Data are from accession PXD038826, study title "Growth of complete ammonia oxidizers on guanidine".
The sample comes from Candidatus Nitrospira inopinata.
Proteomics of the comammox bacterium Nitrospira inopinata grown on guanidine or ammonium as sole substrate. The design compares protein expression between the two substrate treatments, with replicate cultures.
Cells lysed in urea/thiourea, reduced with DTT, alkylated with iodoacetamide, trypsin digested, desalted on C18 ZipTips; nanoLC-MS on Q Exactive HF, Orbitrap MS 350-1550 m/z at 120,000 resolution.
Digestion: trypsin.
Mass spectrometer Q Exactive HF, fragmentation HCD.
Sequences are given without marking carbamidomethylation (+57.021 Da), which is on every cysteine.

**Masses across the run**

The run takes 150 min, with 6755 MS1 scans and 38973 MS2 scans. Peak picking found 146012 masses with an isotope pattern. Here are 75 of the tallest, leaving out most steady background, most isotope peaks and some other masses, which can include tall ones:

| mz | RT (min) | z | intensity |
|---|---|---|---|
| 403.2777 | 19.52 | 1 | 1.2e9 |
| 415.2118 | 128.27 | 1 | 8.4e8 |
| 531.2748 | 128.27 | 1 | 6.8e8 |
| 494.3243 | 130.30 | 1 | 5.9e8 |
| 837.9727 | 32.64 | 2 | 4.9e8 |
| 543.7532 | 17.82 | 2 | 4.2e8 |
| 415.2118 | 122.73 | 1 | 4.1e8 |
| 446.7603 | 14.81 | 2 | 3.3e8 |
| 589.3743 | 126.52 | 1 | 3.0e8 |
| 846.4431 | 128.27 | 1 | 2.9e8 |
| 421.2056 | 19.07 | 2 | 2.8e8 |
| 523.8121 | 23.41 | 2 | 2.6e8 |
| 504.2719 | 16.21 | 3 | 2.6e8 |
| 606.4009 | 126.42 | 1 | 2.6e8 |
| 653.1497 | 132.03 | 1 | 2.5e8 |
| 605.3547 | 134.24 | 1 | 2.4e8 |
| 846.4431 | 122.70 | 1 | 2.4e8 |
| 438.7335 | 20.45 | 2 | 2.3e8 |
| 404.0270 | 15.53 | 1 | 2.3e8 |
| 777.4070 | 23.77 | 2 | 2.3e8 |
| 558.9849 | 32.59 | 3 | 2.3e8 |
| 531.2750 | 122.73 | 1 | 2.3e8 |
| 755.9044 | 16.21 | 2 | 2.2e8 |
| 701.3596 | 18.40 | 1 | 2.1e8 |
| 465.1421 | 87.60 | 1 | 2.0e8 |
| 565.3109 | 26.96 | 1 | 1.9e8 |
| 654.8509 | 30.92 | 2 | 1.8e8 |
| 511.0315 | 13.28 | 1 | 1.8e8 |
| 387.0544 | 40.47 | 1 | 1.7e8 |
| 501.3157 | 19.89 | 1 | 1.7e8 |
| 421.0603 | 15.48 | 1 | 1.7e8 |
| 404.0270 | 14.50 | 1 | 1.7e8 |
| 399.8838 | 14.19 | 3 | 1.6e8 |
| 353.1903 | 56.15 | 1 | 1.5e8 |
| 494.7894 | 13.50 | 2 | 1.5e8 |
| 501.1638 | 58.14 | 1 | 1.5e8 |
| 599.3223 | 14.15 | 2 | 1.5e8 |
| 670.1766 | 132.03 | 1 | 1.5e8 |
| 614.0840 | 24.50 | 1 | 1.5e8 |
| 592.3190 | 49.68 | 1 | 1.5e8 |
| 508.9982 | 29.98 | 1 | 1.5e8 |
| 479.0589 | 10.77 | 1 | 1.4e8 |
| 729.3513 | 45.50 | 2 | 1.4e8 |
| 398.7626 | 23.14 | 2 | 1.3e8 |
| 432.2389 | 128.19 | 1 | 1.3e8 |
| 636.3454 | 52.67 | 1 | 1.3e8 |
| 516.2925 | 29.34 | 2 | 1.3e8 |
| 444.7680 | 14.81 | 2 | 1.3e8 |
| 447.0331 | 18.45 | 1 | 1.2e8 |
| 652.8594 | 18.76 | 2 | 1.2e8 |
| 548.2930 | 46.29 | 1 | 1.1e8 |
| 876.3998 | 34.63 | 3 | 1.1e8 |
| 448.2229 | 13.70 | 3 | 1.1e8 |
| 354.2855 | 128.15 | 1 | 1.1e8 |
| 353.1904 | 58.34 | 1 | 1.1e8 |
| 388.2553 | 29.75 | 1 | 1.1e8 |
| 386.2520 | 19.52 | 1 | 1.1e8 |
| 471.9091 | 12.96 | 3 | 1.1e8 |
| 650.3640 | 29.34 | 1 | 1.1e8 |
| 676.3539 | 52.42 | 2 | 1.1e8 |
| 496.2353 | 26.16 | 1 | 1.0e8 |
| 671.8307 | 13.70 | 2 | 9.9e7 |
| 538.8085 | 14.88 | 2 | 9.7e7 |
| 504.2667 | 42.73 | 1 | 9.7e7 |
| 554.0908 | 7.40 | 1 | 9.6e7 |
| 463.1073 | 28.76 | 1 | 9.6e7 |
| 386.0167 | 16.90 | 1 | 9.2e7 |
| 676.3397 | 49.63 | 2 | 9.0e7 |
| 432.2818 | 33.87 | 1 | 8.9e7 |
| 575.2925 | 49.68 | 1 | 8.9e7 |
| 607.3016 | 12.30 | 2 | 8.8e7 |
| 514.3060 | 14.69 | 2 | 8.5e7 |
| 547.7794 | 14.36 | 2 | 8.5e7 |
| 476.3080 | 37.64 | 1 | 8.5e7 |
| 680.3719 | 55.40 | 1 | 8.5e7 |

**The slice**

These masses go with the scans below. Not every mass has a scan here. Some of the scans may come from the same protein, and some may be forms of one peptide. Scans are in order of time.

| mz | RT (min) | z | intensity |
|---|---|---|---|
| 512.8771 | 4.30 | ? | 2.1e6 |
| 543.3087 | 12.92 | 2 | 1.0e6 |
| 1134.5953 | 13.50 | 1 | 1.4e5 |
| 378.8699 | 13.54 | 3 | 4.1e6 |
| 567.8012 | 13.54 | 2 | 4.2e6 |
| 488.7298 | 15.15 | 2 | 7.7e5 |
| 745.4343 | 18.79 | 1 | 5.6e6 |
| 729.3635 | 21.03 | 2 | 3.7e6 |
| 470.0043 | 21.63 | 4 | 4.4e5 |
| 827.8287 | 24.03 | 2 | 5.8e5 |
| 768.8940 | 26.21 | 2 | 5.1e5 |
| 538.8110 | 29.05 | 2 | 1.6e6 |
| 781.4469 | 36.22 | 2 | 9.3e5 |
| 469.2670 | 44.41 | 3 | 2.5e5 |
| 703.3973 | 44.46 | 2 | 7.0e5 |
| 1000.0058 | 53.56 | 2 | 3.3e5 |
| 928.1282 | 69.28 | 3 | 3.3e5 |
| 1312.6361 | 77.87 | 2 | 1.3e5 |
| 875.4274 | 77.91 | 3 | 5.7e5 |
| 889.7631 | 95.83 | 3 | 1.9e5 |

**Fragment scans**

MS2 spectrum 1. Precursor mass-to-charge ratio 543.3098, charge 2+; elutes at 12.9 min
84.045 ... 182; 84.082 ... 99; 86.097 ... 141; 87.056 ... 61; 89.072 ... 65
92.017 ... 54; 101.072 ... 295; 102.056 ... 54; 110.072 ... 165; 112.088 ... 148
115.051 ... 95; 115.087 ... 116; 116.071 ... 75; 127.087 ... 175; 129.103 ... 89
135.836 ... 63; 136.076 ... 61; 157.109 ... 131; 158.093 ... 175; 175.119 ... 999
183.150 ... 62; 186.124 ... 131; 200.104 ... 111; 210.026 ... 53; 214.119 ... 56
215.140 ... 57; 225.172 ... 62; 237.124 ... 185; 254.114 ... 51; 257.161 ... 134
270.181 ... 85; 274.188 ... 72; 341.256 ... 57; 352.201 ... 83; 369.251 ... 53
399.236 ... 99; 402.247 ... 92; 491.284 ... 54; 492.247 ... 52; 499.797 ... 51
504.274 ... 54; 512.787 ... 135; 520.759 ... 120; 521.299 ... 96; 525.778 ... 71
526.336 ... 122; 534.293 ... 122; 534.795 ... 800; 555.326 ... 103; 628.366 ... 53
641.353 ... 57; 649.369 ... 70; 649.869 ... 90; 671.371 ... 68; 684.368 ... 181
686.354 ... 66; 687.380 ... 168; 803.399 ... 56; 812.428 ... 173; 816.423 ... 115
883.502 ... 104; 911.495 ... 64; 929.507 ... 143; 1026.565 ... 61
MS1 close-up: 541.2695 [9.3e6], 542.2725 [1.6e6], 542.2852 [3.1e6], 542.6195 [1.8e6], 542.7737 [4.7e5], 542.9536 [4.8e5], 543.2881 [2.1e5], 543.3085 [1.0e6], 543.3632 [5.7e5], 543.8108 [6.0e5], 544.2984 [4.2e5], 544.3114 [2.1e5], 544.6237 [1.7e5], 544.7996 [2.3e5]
Top hit: RIEGVEQVR - 0.99
Protein: Uncharacterized protein (NITINOP_1589, A0A0S4KVX1, Candidatus Nitrospira)
Peak identities: 175.119 = y1, 274.188 = y2, 402.247 = y3, 687.380 = y6, 816.423 = y7, 929.507 = y8, 399.236 = b3, 555.326 = b5, 684.368 = b6, 812.428 = b7, 911.495 = b8, 157.109 = y1-H2O, 158.093 = y1-NH3, 257.161 = y2-NH3, 883.502 = a8, 534.795 = precursor-NH3++, 84.045 = E-H2O immonium, 86.097 = L/I immonium, 101.072 = Q immonium, 102.056 = E immonium, 112.088 = R-NH3 immonium

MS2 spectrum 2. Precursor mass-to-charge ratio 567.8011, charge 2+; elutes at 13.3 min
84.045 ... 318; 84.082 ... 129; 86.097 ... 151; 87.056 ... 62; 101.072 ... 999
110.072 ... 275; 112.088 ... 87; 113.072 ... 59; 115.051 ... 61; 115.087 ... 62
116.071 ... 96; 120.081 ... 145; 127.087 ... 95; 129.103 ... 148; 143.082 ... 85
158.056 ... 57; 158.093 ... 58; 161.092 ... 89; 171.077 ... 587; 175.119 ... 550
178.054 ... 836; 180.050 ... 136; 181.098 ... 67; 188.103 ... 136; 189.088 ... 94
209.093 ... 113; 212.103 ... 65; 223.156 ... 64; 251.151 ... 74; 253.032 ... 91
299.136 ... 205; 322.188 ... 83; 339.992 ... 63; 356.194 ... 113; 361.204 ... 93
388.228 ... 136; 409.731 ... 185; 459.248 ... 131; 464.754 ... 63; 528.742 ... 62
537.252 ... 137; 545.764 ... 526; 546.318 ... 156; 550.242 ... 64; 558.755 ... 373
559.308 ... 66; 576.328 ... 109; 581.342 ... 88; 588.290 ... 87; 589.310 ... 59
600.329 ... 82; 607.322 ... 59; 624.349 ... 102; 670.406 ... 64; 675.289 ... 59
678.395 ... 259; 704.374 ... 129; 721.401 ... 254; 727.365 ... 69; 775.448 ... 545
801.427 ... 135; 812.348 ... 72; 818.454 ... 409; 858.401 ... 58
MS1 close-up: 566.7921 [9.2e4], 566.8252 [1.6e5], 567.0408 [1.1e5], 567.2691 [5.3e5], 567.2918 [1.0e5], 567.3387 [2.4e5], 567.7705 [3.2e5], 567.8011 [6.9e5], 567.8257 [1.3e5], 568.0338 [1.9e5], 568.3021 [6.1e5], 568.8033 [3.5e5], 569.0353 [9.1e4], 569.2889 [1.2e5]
Top hit: STQPPPK(carb)HLS - 0.90
Protein: NADH-quinone oxidoreductase subunit I (nuoI, A0A0S4KNZ8, Candidatus Nitrospira)
Peak identities: 356.194 = y3, 624.349 = y5, 721.401 = y6, 361.204 = y6++, 818.454 = y7, 409.731 = y7++, 189.088 = b2, 607.322 = y5-NH3, 704.374 = y6-NH3, 801.427 = y7-NH3, 464.754 = y8-H2O++, 171.077 = b2-H2O, 299.136 = b3-H2O, 161.092 = a2, 600.329 = PPPK(carb)H internal, 84.045 = Q-NH3 immonium, 86.097 = L/I immonium, 101.072 = Q immonium, 110.072 = H immonium

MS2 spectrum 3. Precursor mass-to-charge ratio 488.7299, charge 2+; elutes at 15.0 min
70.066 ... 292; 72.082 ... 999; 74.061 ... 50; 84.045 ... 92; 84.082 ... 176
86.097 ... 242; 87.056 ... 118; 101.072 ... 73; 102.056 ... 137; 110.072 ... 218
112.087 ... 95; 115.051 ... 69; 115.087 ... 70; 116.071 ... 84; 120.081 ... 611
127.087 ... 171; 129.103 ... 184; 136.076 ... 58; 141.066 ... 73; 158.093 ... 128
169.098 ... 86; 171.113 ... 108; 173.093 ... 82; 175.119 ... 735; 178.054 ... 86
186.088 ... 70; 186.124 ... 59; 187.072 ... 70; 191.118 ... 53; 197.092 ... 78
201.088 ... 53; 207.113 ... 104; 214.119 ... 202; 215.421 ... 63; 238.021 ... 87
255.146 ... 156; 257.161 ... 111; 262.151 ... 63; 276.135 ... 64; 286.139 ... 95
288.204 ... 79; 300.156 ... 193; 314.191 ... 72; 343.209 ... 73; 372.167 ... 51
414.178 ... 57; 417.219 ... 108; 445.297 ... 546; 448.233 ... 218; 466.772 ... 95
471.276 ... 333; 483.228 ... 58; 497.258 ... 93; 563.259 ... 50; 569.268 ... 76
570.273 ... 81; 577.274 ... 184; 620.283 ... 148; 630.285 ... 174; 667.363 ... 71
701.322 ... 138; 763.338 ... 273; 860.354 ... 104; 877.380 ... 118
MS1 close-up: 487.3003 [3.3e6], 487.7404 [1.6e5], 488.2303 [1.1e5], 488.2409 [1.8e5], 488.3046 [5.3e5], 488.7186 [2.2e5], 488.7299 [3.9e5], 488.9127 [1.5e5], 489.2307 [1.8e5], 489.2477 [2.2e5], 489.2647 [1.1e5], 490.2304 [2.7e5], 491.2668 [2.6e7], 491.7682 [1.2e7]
Top hit: VNGEEWSR - 0.95
Protein: Putative Fumarylacetoacetase (NITINOP_0951, A0A0S4KU24, Candidatus Nitrospira)
Peak identities: 175.119 = y1, 262.151 = y2, 448.233 = y3, 577.274 = y4, 763.338 = y6, 877.380 = y7, 214.119 = b2, 158.093 = y1-NH3, 860.354 = y7-NH3, 197.092 = b2-NH3, 186.124 = a2, 72.082 = V immonium, 84.045 = E-H2O immonium, 87.056 = N immonium, 102.056 = E immonium, 112.087 = R-NH3 immonium

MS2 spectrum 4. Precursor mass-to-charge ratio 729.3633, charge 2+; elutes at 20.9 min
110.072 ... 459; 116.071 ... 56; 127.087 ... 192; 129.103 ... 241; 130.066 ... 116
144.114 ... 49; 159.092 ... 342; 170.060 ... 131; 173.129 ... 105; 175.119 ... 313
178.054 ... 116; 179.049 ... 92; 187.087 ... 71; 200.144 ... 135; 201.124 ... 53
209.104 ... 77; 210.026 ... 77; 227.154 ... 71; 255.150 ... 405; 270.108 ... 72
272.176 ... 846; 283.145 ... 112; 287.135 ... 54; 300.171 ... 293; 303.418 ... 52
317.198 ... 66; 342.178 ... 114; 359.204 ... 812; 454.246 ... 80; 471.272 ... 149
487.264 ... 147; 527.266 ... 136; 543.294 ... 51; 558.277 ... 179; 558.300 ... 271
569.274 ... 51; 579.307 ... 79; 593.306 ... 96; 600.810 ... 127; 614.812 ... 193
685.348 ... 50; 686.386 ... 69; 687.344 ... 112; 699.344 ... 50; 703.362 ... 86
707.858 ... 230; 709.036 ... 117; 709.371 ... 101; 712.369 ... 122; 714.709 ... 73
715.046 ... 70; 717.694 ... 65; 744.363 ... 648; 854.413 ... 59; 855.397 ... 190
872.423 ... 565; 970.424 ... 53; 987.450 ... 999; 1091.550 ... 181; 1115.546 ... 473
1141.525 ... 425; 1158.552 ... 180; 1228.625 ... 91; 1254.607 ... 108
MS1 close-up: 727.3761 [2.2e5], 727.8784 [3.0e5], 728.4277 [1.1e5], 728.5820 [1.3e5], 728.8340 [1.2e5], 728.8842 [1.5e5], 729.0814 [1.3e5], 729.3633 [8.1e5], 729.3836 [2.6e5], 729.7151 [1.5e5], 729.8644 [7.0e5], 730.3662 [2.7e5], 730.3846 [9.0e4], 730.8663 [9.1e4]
Top hit: none found

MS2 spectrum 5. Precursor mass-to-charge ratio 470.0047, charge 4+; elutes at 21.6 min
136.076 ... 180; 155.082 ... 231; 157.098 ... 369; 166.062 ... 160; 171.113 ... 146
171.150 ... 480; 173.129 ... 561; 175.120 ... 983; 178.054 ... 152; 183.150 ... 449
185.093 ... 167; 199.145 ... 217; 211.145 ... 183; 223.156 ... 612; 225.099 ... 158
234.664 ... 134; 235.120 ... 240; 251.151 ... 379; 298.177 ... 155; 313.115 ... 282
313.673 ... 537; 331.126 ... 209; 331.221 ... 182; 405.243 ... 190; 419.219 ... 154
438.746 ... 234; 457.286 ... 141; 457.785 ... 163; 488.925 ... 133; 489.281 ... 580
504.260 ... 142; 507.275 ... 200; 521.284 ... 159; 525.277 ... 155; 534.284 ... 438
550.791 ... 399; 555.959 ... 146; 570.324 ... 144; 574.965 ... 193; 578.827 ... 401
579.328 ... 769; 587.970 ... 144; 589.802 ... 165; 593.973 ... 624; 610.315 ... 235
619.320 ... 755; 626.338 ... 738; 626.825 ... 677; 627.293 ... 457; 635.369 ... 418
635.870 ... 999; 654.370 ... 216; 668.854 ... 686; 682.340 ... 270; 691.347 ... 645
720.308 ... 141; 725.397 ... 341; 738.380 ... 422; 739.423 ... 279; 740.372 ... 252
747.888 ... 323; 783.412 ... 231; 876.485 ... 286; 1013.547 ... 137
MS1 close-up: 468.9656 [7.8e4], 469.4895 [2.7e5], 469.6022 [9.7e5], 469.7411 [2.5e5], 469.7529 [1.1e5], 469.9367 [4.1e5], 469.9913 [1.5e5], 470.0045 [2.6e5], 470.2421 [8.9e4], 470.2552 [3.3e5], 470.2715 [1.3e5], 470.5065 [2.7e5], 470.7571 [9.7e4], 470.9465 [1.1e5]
Top hit: VVSPIEGQEEVIHERR - 0.98
Protein: Uncharacterized protein (NITINOP_1124, A0A0S4KNR9, Candidatus Nitrospira)
Peak identities: 175.120 = y1, 331.221 = y2, 405.243 = y6++, 534.284 = y8++, 626.825 = y10++, 691.347 = y11++, 747.888 = y12++, 199.145 = b2, 525.277 = y8-H2O++, 589.802 = y9-NH3++, 682.340 = y11-H2O++, 171.150 = a2, 626.338 = precursor+++, 298.177 = SPI internal

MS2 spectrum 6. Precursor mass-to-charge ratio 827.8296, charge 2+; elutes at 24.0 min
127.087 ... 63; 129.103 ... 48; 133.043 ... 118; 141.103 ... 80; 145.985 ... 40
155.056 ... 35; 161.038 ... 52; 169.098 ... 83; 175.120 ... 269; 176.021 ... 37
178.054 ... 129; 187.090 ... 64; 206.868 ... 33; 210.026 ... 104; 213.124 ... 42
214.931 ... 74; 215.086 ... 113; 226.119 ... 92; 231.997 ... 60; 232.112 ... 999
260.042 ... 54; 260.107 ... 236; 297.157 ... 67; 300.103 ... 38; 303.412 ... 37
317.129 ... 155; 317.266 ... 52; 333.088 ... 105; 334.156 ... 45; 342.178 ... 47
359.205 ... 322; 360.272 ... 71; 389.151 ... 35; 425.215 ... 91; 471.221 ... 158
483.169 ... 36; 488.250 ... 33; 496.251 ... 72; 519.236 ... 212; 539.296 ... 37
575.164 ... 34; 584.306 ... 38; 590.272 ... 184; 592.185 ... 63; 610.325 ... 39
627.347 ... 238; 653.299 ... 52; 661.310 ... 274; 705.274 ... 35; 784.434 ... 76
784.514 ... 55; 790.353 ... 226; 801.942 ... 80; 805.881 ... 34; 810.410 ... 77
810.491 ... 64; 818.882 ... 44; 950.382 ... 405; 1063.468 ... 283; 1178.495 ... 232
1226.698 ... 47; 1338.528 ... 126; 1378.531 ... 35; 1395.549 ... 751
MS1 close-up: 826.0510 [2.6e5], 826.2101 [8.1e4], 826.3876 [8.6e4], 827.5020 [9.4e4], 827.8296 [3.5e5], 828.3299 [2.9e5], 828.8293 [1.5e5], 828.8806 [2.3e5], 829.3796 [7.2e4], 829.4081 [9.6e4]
Top hit: CVGCDLCEAACPSR - 0.99
Protein: NADH-quinone oxidoreductase subunit I (nuoI, A0A0S4KNZ8, Candidatus Nitrospira)
Peak identities: 175.120 = y1, 359.205 = y3, 519.236 = y4, 590.272 = y5, 661.310 = y6, 790.353 = y7, 950.382 = y8, 1063.468 = y9, 1178.495 = y10, 1338.528 = y11, 1395.549 = y12, 260.107 = b2, 317.129 = b3, 592.185 = b5, 705.274 = b6, 342.178 = y3-NH3, 1378.531 = y12-NH3, 133.043 = a1, 232.112 = a2, 333.088 = GCD internal, 389.151 = CDL internal

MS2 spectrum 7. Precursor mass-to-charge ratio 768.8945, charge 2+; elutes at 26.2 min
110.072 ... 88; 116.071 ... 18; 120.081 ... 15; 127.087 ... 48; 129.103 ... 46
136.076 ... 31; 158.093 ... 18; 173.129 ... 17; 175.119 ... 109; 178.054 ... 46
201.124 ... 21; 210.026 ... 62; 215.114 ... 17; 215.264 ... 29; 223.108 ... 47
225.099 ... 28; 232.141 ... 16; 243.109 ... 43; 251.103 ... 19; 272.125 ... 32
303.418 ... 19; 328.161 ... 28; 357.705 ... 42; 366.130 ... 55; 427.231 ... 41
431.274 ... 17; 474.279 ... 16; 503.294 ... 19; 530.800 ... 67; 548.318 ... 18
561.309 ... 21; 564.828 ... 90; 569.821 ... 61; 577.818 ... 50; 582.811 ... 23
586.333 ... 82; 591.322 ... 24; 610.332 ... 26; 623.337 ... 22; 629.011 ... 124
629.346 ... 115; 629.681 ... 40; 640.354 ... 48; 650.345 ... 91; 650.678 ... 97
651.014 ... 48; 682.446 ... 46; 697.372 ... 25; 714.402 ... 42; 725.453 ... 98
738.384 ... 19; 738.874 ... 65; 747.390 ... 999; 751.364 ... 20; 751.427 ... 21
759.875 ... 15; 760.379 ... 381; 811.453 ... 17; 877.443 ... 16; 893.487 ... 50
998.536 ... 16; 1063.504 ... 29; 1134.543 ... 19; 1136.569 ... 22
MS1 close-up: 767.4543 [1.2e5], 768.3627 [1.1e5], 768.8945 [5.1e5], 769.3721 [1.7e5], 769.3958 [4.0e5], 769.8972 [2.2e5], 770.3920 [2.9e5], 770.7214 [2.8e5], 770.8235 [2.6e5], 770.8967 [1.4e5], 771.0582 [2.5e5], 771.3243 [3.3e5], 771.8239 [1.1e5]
Top hit: SYDILREGEAK(carb)GR - 0.75
Protein: Uncharacterized protein (NITINOP_1124, A0A0S4KNR9, Candidatus Nitrospira), if the peptide is right
Peak identities: 175.119 = y1, 232.141 = y2, 474.279 = y4, 586.333 = y10++, 251.103 = b2, 366.130 = b3, 877.443 = b7, 1063.504 = b9, 1134.543 = b10, 158.093 = y1-NH3, 215.114 = y2-NH3, 577.818 = y10-NH3++, 223.108 = a2, 760.379 = precursor-NH3++, 136.076 = Y immonium

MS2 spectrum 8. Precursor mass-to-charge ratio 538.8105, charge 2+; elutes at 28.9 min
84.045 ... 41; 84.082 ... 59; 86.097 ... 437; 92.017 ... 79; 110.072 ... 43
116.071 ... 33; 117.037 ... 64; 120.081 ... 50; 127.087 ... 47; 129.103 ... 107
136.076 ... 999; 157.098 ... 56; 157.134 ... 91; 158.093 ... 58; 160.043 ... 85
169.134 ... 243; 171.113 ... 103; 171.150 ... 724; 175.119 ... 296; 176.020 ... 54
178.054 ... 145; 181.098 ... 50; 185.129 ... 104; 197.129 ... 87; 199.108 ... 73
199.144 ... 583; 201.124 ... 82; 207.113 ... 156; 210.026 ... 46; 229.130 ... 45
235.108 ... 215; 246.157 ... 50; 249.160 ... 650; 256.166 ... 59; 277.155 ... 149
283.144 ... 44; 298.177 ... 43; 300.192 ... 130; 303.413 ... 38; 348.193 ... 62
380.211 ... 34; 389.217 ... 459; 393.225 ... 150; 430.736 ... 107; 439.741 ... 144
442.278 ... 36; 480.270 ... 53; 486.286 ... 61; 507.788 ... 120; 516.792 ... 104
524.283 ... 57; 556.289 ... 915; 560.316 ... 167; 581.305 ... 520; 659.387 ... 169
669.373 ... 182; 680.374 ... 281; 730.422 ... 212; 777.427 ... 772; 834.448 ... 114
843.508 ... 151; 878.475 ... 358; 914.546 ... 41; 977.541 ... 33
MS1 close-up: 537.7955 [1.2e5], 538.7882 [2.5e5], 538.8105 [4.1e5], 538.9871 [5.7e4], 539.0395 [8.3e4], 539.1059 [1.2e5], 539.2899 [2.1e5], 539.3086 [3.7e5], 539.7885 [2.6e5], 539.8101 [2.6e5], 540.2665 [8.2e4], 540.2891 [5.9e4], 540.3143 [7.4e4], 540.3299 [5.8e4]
Top hit: VVTPVGTFTR - 0.99
Protein: Putative Fumarylacetoacetase (NITINOP_0951, A0A0S4KU24, Candidatus Nitrospira)
Peak identities: 175.119 = y1, 524.283 = y4, 581.305 = y5, 680.374 = y6, 777.427 = y7, 389.217 = y7++, 878.475 = y8, 439.741 = y8++, 977.541 = y9, 199.144 = b2, 300.192 = b3, 158.093 = y1-NH3, 380.211 = y7-H2O++, 430.736 = y8-H2O++, 480.270 = y9-H2O++, 171.150 = a2, 298.177 = VTP internal, 120.081 = F immonium

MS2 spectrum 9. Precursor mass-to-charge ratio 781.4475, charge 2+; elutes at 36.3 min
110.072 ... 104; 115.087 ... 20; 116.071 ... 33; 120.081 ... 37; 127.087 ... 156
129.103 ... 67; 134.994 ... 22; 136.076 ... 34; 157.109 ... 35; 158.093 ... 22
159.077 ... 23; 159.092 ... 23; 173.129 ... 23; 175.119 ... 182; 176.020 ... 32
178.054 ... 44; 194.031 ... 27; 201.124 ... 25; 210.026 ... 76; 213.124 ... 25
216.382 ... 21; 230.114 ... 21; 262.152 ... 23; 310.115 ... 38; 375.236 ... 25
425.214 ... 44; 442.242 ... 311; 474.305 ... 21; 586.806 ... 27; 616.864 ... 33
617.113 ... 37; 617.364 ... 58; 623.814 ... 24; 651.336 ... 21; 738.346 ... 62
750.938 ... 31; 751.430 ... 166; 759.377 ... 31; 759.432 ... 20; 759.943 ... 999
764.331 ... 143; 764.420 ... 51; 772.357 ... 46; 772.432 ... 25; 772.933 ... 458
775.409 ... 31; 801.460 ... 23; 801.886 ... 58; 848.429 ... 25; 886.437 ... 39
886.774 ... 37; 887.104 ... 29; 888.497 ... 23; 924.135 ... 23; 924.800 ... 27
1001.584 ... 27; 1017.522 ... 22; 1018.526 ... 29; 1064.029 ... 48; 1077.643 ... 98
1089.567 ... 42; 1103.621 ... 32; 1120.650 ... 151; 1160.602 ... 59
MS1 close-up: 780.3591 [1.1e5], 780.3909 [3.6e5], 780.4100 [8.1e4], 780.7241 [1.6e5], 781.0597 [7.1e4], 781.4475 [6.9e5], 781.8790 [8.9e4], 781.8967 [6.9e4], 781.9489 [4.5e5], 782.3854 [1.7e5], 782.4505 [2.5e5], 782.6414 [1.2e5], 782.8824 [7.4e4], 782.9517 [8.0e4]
Top hit: RAVDYAVLLGSK(carb)AR - 0.40
Protein: Putative Fumarylacetoacetase (NITINOP_0951, A0A0S4KU24, Candidatus Nitrospira), if the peptide is right
Peak identities: 175.119 = y1, 1120.650 = y10, 442.242 = b4, 775.409 = b7, 888.497 = b8, 1001.584 = b9, 157.109 = y1-H2O, 158.093 = y1-NH3, 1103.621 = y10-NH3, 425.214 = b4-NH3, 772.933 = precursor-NH3++, 136.076 = Y immonium

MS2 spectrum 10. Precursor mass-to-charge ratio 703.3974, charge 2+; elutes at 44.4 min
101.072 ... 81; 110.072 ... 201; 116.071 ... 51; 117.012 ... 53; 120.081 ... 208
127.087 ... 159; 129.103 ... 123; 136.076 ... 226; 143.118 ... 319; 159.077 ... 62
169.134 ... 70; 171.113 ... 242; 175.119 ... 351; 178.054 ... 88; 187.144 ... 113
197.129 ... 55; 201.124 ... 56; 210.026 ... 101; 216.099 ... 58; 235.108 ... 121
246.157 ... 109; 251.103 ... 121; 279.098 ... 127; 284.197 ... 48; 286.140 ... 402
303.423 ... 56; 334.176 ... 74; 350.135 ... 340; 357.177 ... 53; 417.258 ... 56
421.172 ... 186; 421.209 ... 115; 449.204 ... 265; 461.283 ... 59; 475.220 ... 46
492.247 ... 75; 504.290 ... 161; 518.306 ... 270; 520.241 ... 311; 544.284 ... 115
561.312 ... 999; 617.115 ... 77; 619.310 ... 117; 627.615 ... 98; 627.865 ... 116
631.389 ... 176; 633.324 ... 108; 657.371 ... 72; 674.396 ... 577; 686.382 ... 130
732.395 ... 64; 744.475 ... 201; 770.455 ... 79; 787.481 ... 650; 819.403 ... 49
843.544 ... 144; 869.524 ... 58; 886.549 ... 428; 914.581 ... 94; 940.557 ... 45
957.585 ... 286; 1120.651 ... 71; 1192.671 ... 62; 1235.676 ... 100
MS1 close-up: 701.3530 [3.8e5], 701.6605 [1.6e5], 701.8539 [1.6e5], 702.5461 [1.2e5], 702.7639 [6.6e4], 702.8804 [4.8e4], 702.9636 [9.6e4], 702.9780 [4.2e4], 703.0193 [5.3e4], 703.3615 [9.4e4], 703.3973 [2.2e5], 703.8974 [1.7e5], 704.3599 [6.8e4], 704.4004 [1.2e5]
Top hit: AVDYAVLLGSK(carb)AR - 0.90
Protein: Putative Fumarylacetoacetase (NITINOP_0951, A0A0S4KU24, Candidatus Nitrospira)
Peak identities: 175.119 = y1, 246.157 = y2, 417.258 = y3, 504.290 = y4, 561.312 = y5, 674.396 = y6, 787.481 = y7, 886.549 = y8, 957.585 = y9, 1120.651 = y10, 1235.676 = y11, 171.113 = b2, 286.140 = b3, 449.204 = b4, 520.241 = b5, 619.310 = b6, 732.395 = b7, 544.284 = y5-NH3, 657.371 = y6-NH3, 770.455 = y7-NH3, 869.524 = y8-NH3, 940.557 = y9-NH3, 143.118 = a2, 421.209 = a4, 492.247 = a5, 235.108 = YA internal, 251.103 = DY-CO internal, 279.098 = DY internal, 284.197 = AVL internal, 334.176 = YAV internal, 350.135 = DYA internal, 136.076 = Y immonium

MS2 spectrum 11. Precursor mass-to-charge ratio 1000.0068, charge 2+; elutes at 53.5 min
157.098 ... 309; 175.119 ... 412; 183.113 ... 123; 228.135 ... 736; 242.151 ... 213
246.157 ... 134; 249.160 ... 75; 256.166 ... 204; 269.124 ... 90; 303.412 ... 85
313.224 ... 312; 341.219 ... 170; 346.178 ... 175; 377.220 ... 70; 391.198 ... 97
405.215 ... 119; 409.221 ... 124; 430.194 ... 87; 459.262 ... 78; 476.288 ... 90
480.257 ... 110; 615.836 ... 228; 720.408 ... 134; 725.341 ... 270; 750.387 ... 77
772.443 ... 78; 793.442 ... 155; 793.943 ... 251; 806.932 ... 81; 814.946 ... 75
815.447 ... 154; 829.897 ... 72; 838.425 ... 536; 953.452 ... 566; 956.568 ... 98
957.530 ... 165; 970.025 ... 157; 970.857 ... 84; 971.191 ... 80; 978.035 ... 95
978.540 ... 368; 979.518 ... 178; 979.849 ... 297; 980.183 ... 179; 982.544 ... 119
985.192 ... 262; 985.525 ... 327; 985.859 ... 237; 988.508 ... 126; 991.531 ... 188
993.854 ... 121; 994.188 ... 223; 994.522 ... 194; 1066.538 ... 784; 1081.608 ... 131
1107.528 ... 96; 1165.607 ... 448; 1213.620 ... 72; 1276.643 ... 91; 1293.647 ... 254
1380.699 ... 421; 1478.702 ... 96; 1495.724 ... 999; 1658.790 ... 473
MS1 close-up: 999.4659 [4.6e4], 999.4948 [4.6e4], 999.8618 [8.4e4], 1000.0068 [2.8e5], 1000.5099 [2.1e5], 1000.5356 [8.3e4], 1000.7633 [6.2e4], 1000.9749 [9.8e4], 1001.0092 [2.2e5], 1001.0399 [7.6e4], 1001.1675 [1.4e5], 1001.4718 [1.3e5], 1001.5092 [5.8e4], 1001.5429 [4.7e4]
Top hit: VGALYDSQVIDINMAYAR - 0.99
Protein: Putative Fumarylacetoacetase (NITINOP_0951, A0A0S4KU24, Candidatus Nitrospira)
Peak identities: 175.119 = y1, 246.157 = y2, 409.221 = y3, 480.257 = y4, 725.341 = y6, 838.425 = y7, 953.452 = y8, 1066.538 = y9, 1165.607 = y10, 1380.699 = y12, 1495.724 = y13, 1658.790 = y14, 829.897 = y14++, 157.098 = b2, 228.135 = b3, 341.219 = b4, 1276.643 = y11-NH3, 1478.702 = y13-NH3, 313.224 = a4, 242.151 = GAL internal, 405.215 = GALY internal, 430.194 = DSQV internal

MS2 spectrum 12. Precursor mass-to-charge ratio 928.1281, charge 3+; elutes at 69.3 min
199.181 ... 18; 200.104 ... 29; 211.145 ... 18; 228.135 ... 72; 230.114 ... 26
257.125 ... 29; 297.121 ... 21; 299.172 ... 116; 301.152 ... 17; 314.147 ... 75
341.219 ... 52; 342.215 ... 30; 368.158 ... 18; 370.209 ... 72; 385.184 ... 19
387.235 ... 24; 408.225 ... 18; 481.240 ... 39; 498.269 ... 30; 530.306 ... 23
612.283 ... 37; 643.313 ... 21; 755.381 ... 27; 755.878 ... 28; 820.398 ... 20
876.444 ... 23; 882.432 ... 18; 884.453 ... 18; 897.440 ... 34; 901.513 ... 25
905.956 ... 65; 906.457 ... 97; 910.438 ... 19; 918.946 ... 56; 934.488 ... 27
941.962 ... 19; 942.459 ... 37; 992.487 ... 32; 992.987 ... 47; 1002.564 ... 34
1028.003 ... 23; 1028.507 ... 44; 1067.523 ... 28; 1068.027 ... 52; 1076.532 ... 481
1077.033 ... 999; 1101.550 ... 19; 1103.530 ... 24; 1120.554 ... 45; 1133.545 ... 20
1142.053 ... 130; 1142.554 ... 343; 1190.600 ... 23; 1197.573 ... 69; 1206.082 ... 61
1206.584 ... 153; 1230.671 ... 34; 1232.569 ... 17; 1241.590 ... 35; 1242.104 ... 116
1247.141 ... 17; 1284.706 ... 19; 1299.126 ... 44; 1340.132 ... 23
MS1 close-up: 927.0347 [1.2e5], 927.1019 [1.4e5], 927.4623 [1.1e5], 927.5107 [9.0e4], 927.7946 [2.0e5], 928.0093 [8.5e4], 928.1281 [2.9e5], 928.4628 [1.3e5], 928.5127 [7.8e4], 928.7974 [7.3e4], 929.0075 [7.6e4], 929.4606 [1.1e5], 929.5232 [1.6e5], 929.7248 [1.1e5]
Top hit: LANAQMPATMLEFLEGEASTMAAARR selected as M+2 - 0.90
Protein: Putative Fumarylacetoacetase (NITINOP_0951, A0A0S4KU24, Candidatus Nitrospira)
Peak identities: 934.488 = y9, 1120.554 = y11, 755.381 = y14++, 876.444 = y16++, 941.962 = y17++, 992.487 = y18++, 1028.003 = y19++, 1076.532 = y20++, 1142.053 = y21++, 1206.082 = y22++, 1241.590 = y23++, 299.172 = b3, 370.209 = b4, 498.269 = b5, 1103.530 = y11-NH3, 1232.569 = y12-NH3, 1067.523 = y20-H2O++, 1068.027 = y20-NH3++, 1133.545 = y21-NH3++, 1197.573 = y22-NH3++, 481.240 = b5-NH3, 612.283 = b6-NH3, 342.215 = a4, 200.104 = AQ internal, 257.125 = ANA internal, 314.147 = NAQ internal, 385.184 = ANAQ internal, 643.313 = PATMLE internal, 755.878 = y14++ M+1, 942.459 = y17++ M+1, 992.987 = y18++ M+1, 1028.507 = y19++ M+1, 1077.033 = y20++ M+1, 1142.554 = y21++ M+1, 1206.584 = y22++ M+1

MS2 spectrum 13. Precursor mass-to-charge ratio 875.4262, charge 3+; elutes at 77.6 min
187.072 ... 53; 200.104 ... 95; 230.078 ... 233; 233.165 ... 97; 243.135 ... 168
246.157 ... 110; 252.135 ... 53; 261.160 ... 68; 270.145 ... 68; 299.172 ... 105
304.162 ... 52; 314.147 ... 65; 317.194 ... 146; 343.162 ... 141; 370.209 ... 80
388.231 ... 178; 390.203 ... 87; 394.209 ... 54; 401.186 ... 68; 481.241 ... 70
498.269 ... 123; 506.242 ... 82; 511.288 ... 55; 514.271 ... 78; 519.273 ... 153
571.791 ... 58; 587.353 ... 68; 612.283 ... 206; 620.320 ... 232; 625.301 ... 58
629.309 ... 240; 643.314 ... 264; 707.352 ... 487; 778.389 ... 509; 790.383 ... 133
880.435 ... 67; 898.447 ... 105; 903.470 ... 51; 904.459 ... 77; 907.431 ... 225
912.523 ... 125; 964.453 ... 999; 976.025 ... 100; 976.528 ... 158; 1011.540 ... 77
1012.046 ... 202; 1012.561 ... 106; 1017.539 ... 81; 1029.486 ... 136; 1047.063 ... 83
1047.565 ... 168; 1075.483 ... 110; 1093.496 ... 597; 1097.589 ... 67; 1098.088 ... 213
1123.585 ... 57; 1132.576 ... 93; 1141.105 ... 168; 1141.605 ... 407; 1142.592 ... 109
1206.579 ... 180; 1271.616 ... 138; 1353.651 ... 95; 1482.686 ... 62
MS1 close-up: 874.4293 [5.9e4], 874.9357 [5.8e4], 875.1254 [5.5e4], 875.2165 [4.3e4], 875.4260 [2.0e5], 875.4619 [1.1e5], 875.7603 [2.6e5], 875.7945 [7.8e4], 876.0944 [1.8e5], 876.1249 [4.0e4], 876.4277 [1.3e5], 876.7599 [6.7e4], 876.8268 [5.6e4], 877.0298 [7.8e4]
Top hit: LANAQMPATMLEFLEGEASTMAAAR - 0.99
Protein: Putative Fumarylacetoacetase (NITINOP_0951, A0A0S4KU24, Candidatus Nitrospira)
Peak identities: 246.157 = y2, 317.194 = y3, 388.231 = y4, 519.273 = y5, 620.320 = y6, 707.352 = y7, 778.389 = y8, 907.431 = y9, 964.453 = y10, 1093.496 = y11, 1206.579 = y12, 1353.651 = y13, 1482.686 = y14, 299.172 = b3, 370.209 = b4, 498.269 = b5, 629.309 = b6, 898.447 = b9, 1029.486 = b10, 1271.616 = b12, 1075.483 = y11-H2O, 481.241 = b5-NH3, 612.283 = b6-NH3, 880.435 = b9-H2O, 187.072 = EG internal, 200.104 = AQ internal, 233.165 = FL-CO internal, 243.135 = LE internal, 252.135 = PAT-H2O internal, 261.160 = FL internal, 270.145 = PAT internal, 314.147 = NAQ internal, 390.203 = LEF internal, 401.186 = MPAT internal, 514.271 = PATML internal, 643.314 = PATMLE internal

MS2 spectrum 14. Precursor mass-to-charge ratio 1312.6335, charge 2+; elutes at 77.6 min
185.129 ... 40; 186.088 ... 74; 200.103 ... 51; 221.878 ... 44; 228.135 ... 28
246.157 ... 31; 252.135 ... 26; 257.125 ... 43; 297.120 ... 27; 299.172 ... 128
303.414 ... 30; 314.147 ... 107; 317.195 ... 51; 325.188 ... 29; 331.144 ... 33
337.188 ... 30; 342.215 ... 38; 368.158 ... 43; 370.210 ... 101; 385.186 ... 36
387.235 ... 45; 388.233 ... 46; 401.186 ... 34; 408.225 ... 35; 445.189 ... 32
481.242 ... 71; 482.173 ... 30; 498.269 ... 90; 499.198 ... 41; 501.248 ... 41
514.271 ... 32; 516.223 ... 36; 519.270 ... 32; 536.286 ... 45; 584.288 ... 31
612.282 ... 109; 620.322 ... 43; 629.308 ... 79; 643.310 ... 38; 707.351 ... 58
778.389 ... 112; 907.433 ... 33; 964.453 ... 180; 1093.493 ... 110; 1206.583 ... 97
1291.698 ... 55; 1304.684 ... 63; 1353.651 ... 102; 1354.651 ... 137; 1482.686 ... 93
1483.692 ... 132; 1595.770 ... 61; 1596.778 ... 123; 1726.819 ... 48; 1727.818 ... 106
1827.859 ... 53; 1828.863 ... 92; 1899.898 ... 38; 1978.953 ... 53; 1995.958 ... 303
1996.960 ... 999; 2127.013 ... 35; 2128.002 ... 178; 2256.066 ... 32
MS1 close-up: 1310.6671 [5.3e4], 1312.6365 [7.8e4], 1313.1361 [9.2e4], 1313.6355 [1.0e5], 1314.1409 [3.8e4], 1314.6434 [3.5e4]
Same neutral mass as scan 13, at another charge and at about the same time. Recurring here: that scan's y7, y8, y9, y10, y11, y12, y13 and y14.
Top hit: LANAQMPATMLEFLEGEASTMAAAR - 0.99
Protein: Putative Fumarylacetoacetase (NITINOP_0951, A0A0S4KU24, Candidatus Nitrospira)
Peak identities: 246.157 = y2, 317.195 = y3, 388.233 = y4, 519.270 = y5, 620.322 = y6, 707.351 = y7, 778.389 = y8, 907.433 = y9, 964.453 = y10, 1093.493 = y11, 1206.583 = y12, 1353.651 = y13, 1482.686 = y14, 1595.770 = y15, 1726.819 = y16, 1827.859 = y17, 1995.958 = y19, 2127.013 = y20, 185.129 = b2, 299.172 = b3, 370.210 = b4, 498.269 = b5, 629.308 = b6, 481.242 = b5-NH3, 612.282 = b6-NH3, 1828.863 = b17-H2O, 1899.898 = b18-H2O, 342.215 = a4, 186.088 = AN internal, 200.103 = AQ internal, 257.125 = ANA internal, 314.147 = NAQ internal, 331.144 = AQM internal, 385.186 = ANAQ internal, 401.186 = MPAT internal, 445.189 = NAQM internal, 514.271 = PATML internal, 643.310 = PATMLE internal, 1354.651 = y13 M+1, 1483.692 = y14 M+1

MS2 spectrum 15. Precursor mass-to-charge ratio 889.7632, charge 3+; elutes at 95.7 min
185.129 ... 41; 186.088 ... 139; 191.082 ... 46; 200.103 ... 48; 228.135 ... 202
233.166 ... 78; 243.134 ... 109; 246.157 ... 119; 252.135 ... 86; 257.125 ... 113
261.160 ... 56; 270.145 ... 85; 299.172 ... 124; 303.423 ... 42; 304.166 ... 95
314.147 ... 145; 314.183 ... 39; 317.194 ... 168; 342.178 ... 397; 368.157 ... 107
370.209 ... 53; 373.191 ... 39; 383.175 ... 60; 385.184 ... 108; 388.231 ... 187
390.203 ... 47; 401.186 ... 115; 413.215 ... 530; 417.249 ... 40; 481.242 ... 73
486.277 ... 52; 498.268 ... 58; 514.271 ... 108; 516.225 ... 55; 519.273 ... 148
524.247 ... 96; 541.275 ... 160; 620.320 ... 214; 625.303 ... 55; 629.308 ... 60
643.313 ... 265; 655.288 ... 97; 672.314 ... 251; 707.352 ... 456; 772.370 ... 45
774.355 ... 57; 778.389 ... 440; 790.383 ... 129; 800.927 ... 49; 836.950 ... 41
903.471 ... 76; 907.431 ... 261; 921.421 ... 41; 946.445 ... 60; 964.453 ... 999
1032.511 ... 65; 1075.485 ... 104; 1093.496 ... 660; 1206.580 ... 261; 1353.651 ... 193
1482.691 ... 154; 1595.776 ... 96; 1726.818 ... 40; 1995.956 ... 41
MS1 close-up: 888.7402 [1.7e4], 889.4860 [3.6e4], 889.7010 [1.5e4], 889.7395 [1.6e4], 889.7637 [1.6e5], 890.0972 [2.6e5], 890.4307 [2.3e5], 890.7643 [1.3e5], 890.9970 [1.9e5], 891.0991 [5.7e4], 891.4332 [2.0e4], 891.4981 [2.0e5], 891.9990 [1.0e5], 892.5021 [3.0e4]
Relative to scan 13, the neutral mass is about 43.01 Da heavier. Recurring here: scan 13's y7, y8, y9, y10, y11, y12, y13 and y14. Shifted by that mass: scan 13's b3 to 342.178, b4 to 413.215, b5 to 541.275, b6 to 672.314.
Top hit: (carb)-LANAQMPATMLEFLEGEASTMAAAR - 0.85
Protein: Putative Fumarylacetoacetase (NITINOP_0951, A0A0S4KU24, Candidatus Nitrospira)
Peak identities: 246.157 = y2, 317.194 = y3, 388.231 = y4, 519.273 = y5, 620.320 = y6, 707.352 = y7, 778.389 = y8, 907.431 = y9, 964.453 = y10, 1093.496 = y11, 1206.580 = y12, 1353.651 = y13, 1482.691 = y14, 1595.776 = y15, 1726.818 = y16, 1995.956 = y19, 228.135 = b2, 342.178 = b3, 413.215 = b4, 541.275 = b5, 672.314 = b6, 946.445 = y10-H2O, 1075.485 = y11-H2O, 524.247 = b5-NH3, 655.288 = b6-NH3, 314.183 = a3, 186.088 = AN internal, 200.103 = AQ internal, 233.166 = FL-CO internal, 243.134 = LE internal, 252.135 = PAT-H2O internal, 257.125 = ANA internal, 261.160 = FL internal, 270.145 = PAT internal, 314.147 = NAQ internal, 385.184 = ANAQ internal, 390.203 = LEF internal, 401.186 = MPAT internal, 514.271 = PATML internal, 643.313 = PATMLE internal

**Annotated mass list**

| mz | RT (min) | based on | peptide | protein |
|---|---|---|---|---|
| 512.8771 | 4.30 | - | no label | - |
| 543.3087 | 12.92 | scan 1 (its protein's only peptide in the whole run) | RIEGVEQVR | Uncharacterized protein (A0A0S4KVX1) (rests on one peptide) |
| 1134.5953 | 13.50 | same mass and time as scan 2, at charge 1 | STQPPPK(carb)HLS | nuoI |
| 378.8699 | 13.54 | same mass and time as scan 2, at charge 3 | STQPPPK(carb)HLS | nuoI |
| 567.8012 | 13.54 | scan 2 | STQPPPK(carb)HLS | nuoI |
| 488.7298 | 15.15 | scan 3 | VNGEEWSR | Putative Fumarylacetoacetase (A0A0S4KU24) |
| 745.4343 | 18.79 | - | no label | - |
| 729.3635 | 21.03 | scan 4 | no label | - |
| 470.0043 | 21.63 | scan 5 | VVSPIEGQEEVIHERR | Uncharacterized protein (A0A0S4KNR9) |
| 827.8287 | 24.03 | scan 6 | CVGCDLCEAACPSR | nuoI |
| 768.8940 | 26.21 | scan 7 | SYDILREGEAK(carb)GR (uncertain) | Uncharacterized protein (A0A0S4KNR9), if the peptide is right |
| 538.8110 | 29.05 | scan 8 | VVTPVGTFTR | Putative Fumarylacetoacetase (A0A0S4KU24) |
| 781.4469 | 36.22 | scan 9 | RAVDYAVLLGSK(carb)AR (only a guess) | Putative Fumarylacetoacetase (A0A0S4KU24), if the peptide is right |
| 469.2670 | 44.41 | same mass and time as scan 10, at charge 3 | AVDYAVLLGSK(carb)AR | Putative Fumarylacetoacetase (A0A0S4KU24) |
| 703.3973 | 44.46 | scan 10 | AVDYAVLLGSK(carb)AR | Putative Fumarylacetoacetase (A0A0S4KU24) |
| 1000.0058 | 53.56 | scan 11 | VGALYDSQVIDINMAYAR | Putative Fumarylacetoacetase (A0A0S4KU24) |
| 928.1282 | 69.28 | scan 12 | LANAQMPATMLEFLEGEASTMAAARR selected as M+2 | Putative Fumarylacetoacetase (A0A0S4KU24) |
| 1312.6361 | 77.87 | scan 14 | LANAQMPATMLEFLEGEASTMAAAR | Putative Fumarylacetoacetase (A0A0S4KU24) |
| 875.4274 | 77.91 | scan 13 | LANAQMPATMLEFLEGEASTMAAAR | Putative Fumarylacetoacetase (A0A0S4KU24) |
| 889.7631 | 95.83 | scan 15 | (carb)-LANAQMPATMLEFLEGEASTMAAAR | Putative Fumarylacetoacetase (A0A0S4KU24) |

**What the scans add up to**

- Scans 2 and 6: 2 peptides of NADH-quinone oxidoreductase subunit I (nuoI, A0A0S4KNZ8, Candidatus Nitrospira). These scans cover residues 66-79 and 186-195 of its 195 residues.
- Scans 3, 8, 10, 11, 12, 13, 14 and 15: 6 peptides of Putative Fumarylacetoacetase (NITINOP_0951, A0A0S4KU24, Candidatus Nitrospira). These scans cover residues 8-35, 48-86 and 250-257 of its 327 residues. Scan 9 may belong here too.